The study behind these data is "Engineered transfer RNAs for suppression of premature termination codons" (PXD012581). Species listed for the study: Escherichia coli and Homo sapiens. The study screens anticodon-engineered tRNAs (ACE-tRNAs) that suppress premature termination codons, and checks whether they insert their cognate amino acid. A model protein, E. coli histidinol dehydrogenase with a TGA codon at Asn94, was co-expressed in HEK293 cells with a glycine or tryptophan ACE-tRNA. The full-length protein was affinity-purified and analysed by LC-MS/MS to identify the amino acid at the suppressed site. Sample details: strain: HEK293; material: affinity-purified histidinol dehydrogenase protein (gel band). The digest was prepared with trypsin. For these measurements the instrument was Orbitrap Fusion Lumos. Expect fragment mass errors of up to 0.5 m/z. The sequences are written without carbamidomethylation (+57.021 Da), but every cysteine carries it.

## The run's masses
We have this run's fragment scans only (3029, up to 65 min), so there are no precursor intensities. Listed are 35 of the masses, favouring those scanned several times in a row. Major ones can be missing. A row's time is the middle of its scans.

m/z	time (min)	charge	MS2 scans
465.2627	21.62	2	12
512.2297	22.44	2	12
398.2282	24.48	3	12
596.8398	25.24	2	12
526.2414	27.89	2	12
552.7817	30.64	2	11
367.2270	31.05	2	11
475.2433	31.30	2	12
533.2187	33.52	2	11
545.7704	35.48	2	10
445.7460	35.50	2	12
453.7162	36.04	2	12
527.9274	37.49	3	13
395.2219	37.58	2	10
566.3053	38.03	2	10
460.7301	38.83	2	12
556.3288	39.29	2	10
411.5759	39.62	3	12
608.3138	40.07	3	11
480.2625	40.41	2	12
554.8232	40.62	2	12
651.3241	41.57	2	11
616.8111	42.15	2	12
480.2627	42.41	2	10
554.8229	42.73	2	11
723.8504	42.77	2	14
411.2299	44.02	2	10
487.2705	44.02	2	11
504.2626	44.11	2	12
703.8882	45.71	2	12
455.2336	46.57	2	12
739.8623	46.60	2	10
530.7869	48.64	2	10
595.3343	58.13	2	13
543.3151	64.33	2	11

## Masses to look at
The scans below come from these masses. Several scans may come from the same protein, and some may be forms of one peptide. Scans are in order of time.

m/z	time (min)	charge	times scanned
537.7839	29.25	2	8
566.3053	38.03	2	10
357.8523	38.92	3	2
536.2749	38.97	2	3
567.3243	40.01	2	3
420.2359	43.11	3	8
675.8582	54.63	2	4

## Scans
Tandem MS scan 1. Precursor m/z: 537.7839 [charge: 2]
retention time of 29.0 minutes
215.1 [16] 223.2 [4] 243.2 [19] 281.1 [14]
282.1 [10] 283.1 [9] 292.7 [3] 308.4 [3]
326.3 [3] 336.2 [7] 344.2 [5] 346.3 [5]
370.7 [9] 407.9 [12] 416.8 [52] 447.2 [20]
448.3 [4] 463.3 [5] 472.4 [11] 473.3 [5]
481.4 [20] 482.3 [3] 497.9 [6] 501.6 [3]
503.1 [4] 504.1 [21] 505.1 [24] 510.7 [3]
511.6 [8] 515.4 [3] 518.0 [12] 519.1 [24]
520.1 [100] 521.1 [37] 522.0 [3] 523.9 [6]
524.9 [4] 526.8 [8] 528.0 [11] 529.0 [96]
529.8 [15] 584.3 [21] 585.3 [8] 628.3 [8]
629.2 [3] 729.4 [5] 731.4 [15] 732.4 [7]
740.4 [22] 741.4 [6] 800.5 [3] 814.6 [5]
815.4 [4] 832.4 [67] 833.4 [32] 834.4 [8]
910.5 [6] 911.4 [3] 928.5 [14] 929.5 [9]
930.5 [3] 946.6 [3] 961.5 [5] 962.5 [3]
What it could be: {"IETFHTAQK": "almost certain"}
From: Histidinol dehydrogenase (hisD, P06988, Escherichia coli)
Fragment assignments: precursor-H2O++ (529.0); y7 (832.4); y7++ (416.8); y7 13C (833.4); y5 (584.3); y8++ (481.4); y4 (447.2); b2 (243.2); a2 (215.1); y6 (731.4); b8 (928.5); y7-H2O++ (407.9); b8 13C (929.5); b5 (628.3); y5 13C (585.3); y6 13C (732.4); b8-H2O (910.5); y3 (346.3); a4 (463.3); b3 (344.2); y8 (961.5); b6 (729.4); y4 13C (448.3); b7 (800.5); y8 13C (962.5); b3-H2O (326.3); y5++ (292.7); b5 13C (629.2)

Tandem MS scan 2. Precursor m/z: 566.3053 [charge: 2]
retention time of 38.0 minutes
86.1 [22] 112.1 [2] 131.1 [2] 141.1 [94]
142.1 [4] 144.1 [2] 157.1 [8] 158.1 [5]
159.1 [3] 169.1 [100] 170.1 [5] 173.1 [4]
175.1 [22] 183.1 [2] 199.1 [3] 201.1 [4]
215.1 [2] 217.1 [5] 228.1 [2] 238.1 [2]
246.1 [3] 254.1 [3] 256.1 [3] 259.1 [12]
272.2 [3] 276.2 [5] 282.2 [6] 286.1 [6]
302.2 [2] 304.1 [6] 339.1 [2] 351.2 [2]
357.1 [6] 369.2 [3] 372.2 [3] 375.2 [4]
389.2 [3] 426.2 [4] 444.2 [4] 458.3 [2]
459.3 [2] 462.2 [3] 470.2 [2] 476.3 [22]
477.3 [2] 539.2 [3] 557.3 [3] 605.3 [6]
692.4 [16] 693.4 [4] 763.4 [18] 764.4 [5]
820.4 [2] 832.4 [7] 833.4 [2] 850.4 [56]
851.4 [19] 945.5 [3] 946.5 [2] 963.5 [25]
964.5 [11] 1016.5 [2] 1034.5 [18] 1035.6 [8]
What it could be: none found

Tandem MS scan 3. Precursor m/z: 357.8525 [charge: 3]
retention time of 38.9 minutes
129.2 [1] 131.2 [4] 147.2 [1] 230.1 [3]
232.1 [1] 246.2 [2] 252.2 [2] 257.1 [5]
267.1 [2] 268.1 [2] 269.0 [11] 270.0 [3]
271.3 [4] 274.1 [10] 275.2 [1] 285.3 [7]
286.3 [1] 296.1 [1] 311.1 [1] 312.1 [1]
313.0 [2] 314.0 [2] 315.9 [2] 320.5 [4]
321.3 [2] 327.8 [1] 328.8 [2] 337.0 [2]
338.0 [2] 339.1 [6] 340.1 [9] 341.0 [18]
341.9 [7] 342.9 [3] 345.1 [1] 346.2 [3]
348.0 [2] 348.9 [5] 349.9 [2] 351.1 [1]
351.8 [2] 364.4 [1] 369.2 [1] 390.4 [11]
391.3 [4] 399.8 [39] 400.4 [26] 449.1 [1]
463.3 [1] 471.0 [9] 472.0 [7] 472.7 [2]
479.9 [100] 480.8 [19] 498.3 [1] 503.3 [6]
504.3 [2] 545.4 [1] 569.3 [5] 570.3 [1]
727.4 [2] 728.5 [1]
What it could be: {"ICASHIGWK": "almost certain"}
From: Protein cereblon (CRBN, Q96SW2)
Fragment assignments: y8++ (479.9); y7++ (399.8); y3 (390.4); b2 (274.1); y8-H2O++ (471.0); b5++ (285.3); y4 (503.3); b5 (569.3); y3 13C (391.3); y4 13C (504.3); y4++ (252.2); a2 (246.2); b5 13C (570.3)

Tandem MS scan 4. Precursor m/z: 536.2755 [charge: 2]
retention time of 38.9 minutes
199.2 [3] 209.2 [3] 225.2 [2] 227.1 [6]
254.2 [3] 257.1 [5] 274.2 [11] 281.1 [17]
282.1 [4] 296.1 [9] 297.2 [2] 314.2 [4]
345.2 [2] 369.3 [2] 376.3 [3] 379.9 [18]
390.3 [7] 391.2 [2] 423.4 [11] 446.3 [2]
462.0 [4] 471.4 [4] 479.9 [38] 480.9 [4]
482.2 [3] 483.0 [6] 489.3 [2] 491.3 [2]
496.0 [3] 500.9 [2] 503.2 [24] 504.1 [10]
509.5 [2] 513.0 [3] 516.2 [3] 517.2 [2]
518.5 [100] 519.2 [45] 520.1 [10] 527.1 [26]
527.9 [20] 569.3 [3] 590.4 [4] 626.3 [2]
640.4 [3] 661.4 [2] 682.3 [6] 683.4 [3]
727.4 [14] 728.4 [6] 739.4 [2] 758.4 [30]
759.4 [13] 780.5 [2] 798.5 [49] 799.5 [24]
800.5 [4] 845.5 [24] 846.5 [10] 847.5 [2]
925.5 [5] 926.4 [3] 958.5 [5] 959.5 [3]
The same neutral mass as scan 3, at another charge and at about the same time. The peaks in common include scan 3's b2, b5, y3 and y8++.
What it could be: {"ICASHIGWK": "almost certain"}
From: Protein cereblon (CRBN, Q96SW2)
Fragment assignments: y7 (798.5); y8++ (479.9); precursor-H2O++ (527.1); y7 13C (799.5); y6 (727.4); b2 (274.2); y3 (390.3); y6 13C (728.4); b6 (682.3); y8 (958.5); b8 (925.5); y5 (640.4); b8 13C (926.4); b5 (569.3); y8 13C (959.5); b6 13C (683.4); b3 (345.2); b7 (739.4); y7-H2O (780.5); y3 13C (391.2)

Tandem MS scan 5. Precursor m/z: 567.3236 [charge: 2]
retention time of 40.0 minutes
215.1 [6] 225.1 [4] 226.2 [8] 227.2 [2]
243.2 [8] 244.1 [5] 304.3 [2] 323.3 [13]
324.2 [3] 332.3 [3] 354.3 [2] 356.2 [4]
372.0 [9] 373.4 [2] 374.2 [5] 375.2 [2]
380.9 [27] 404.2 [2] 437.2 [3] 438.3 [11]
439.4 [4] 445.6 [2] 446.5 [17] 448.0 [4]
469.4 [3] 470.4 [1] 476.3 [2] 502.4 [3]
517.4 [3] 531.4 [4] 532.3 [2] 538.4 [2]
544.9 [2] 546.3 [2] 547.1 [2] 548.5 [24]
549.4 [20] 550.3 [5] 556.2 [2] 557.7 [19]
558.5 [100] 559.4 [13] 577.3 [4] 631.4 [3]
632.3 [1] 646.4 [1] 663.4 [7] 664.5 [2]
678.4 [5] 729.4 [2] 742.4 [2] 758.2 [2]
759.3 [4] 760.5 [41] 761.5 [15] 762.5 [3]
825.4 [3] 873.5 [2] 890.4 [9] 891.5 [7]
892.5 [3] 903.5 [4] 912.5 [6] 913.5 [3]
What it could be: {"EIMPPPPKPK": "almost certain"}
From: Lipoamide acyltransferase component of branched-chain alpha-keto acid dehydrogenase complex, mitochondrial (DBT, P11182)
Fragment assignments: precursor-H2O++ (558.5); y7 (760.5); y7++ (380.9); y8++ (446.5); y7 13C (761.5); b8 (890.4); b2 (243.2); y6 (663.4); a2 (215.1); b3 (374.2); y2 (244.1); b2-H2O (225.1); b3-H2O (356.2); y4 (469.4); y6++ (332.3); y7-H2O (742.4); y6 13C (664.5)

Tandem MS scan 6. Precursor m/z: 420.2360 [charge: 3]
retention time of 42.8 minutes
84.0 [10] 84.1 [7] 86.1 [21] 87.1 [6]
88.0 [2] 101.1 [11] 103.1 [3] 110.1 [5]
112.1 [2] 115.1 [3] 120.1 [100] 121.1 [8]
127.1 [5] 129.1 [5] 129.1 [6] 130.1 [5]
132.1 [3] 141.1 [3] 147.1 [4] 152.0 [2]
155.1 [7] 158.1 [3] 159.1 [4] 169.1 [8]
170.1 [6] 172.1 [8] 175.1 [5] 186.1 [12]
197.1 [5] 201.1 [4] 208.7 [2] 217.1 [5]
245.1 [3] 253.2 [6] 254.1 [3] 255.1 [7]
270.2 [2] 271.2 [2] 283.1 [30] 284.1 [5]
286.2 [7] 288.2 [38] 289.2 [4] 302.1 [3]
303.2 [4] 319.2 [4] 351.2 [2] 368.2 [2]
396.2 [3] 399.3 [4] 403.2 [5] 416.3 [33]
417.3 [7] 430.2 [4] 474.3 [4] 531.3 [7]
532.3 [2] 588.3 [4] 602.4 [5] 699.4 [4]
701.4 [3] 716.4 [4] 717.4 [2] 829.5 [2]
What it could be: none found

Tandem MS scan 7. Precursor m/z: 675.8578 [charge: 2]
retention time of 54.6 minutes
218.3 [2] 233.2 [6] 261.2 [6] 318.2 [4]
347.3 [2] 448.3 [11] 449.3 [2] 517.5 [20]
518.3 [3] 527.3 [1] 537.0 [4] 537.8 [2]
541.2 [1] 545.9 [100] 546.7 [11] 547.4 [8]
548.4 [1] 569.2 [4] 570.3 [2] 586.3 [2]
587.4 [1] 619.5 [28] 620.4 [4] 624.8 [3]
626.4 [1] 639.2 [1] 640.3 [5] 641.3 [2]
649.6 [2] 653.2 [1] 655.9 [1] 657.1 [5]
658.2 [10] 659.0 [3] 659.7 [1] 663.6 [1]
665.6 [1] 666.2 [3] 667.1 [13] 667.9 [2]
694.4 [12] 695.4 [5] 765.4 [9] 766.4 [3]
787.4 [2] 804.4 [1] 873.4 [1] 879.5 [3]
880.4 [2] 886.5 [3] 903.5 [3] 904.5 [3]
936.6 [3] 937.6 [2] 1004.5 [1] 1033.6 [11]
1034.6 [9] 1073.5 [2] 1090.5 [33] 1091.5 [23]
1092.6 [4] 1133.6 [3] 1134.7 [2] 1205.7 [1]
What it could be: {"IFGPGNAFVTEAK": "almost certain"}
From: Histidinol dehydrogenase (hisD, P06988, Escherichia coli)
Fragment assignments: y11++ (545.9); y11 (1090.5); y12++ (619.5); y11 13C (1091.5); y10++ (517.5); precursor-H2O++ (667.1); y6 (694.4); y4 (448.3); y10 (1033.6); y10 13C (1034.6); y7 (765.4); y5 (547.4); b2 (261.2); a2 (233.2); y6 13C (695.4); b7-NH3 (640.3); b6-NH3 (569.2); b3 (318.2); b9-NH3 (886.5); y8 (879.5); y7 13C (766.4); y9 (936.6); b9 (903.5); b11 (1133.6); y4 13C (449.3); b8-NH3 (787.4); b7-NH3 13C (641.3); b11 13C (1134.7); y8 13C (880.4); y9 13C (937.6); b6-NH3 13C (570.3); b6 (586.3); y5 13C (548.4); b10 (1004.5); b8 (804.4)

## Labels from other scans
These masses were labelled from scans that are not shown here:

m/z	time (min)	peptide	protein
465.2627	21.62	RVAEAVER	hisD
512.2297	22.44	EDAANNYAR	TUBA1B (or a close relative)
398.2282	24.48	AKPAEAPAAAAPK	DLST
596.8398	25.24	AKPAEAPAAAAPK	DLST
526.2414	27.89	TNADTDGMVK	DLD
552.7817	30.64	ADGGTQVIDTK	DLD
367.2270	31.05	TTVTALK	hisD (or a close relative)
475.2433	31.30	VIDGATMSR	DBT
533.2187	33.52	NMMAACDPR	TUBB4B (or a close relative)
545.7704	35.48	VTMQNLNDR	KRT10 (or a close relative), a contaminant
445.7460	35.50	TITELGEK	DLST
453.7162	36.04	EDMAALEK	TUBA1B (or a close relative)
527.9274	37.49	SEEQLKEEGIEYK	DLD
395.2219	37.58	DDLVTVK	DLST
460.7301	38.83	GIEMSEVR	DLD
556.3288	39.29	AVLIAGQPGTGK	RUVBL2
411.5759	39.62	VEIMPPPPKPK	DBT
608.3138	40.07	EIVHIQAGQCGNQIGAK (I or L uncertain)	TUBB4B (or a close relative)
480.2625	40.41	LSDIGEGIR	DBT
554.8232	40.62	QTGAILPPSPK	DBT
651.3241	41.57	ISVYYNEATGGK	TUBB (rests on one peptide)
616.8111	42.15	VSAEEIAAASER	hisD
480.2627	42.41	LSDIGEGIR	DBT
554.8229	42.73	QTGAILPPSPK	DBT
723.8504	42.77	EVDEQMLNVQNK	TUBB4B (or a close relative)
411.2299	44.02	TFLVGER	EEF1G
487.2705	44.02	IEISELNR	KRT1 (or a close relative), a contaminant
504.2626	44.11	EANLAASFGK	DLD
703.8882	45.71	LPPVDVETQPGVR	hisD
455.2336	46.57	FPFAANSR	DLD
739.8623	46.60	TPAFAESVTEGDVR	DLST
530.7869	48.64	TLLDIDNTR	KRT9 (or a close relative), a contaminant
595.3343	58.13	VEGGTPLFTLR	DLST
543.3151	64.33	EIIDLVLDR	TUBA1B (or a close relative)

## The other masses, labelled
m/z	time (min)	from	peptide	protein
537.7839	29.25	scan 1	IETFHTAQK	hisD
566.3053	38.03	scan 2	not assigned	-
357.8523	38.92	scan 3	ICASHIGWK	CRBN
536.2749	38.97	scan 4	ICASHIGWK	CRBN
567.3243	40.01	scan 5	EIMPPPPKPK	DBT
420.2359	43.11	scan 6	not assigned	-
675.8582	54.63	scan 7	IFGPGNAFVTEAK	hisD

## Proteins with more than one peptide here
- Scans 1 and 7: 2 peptides of Histidinol dehydrogenase (hisD, P06988, Escherichia coli). These scans cover residues 95-103 and 206-218 of its 434 residues.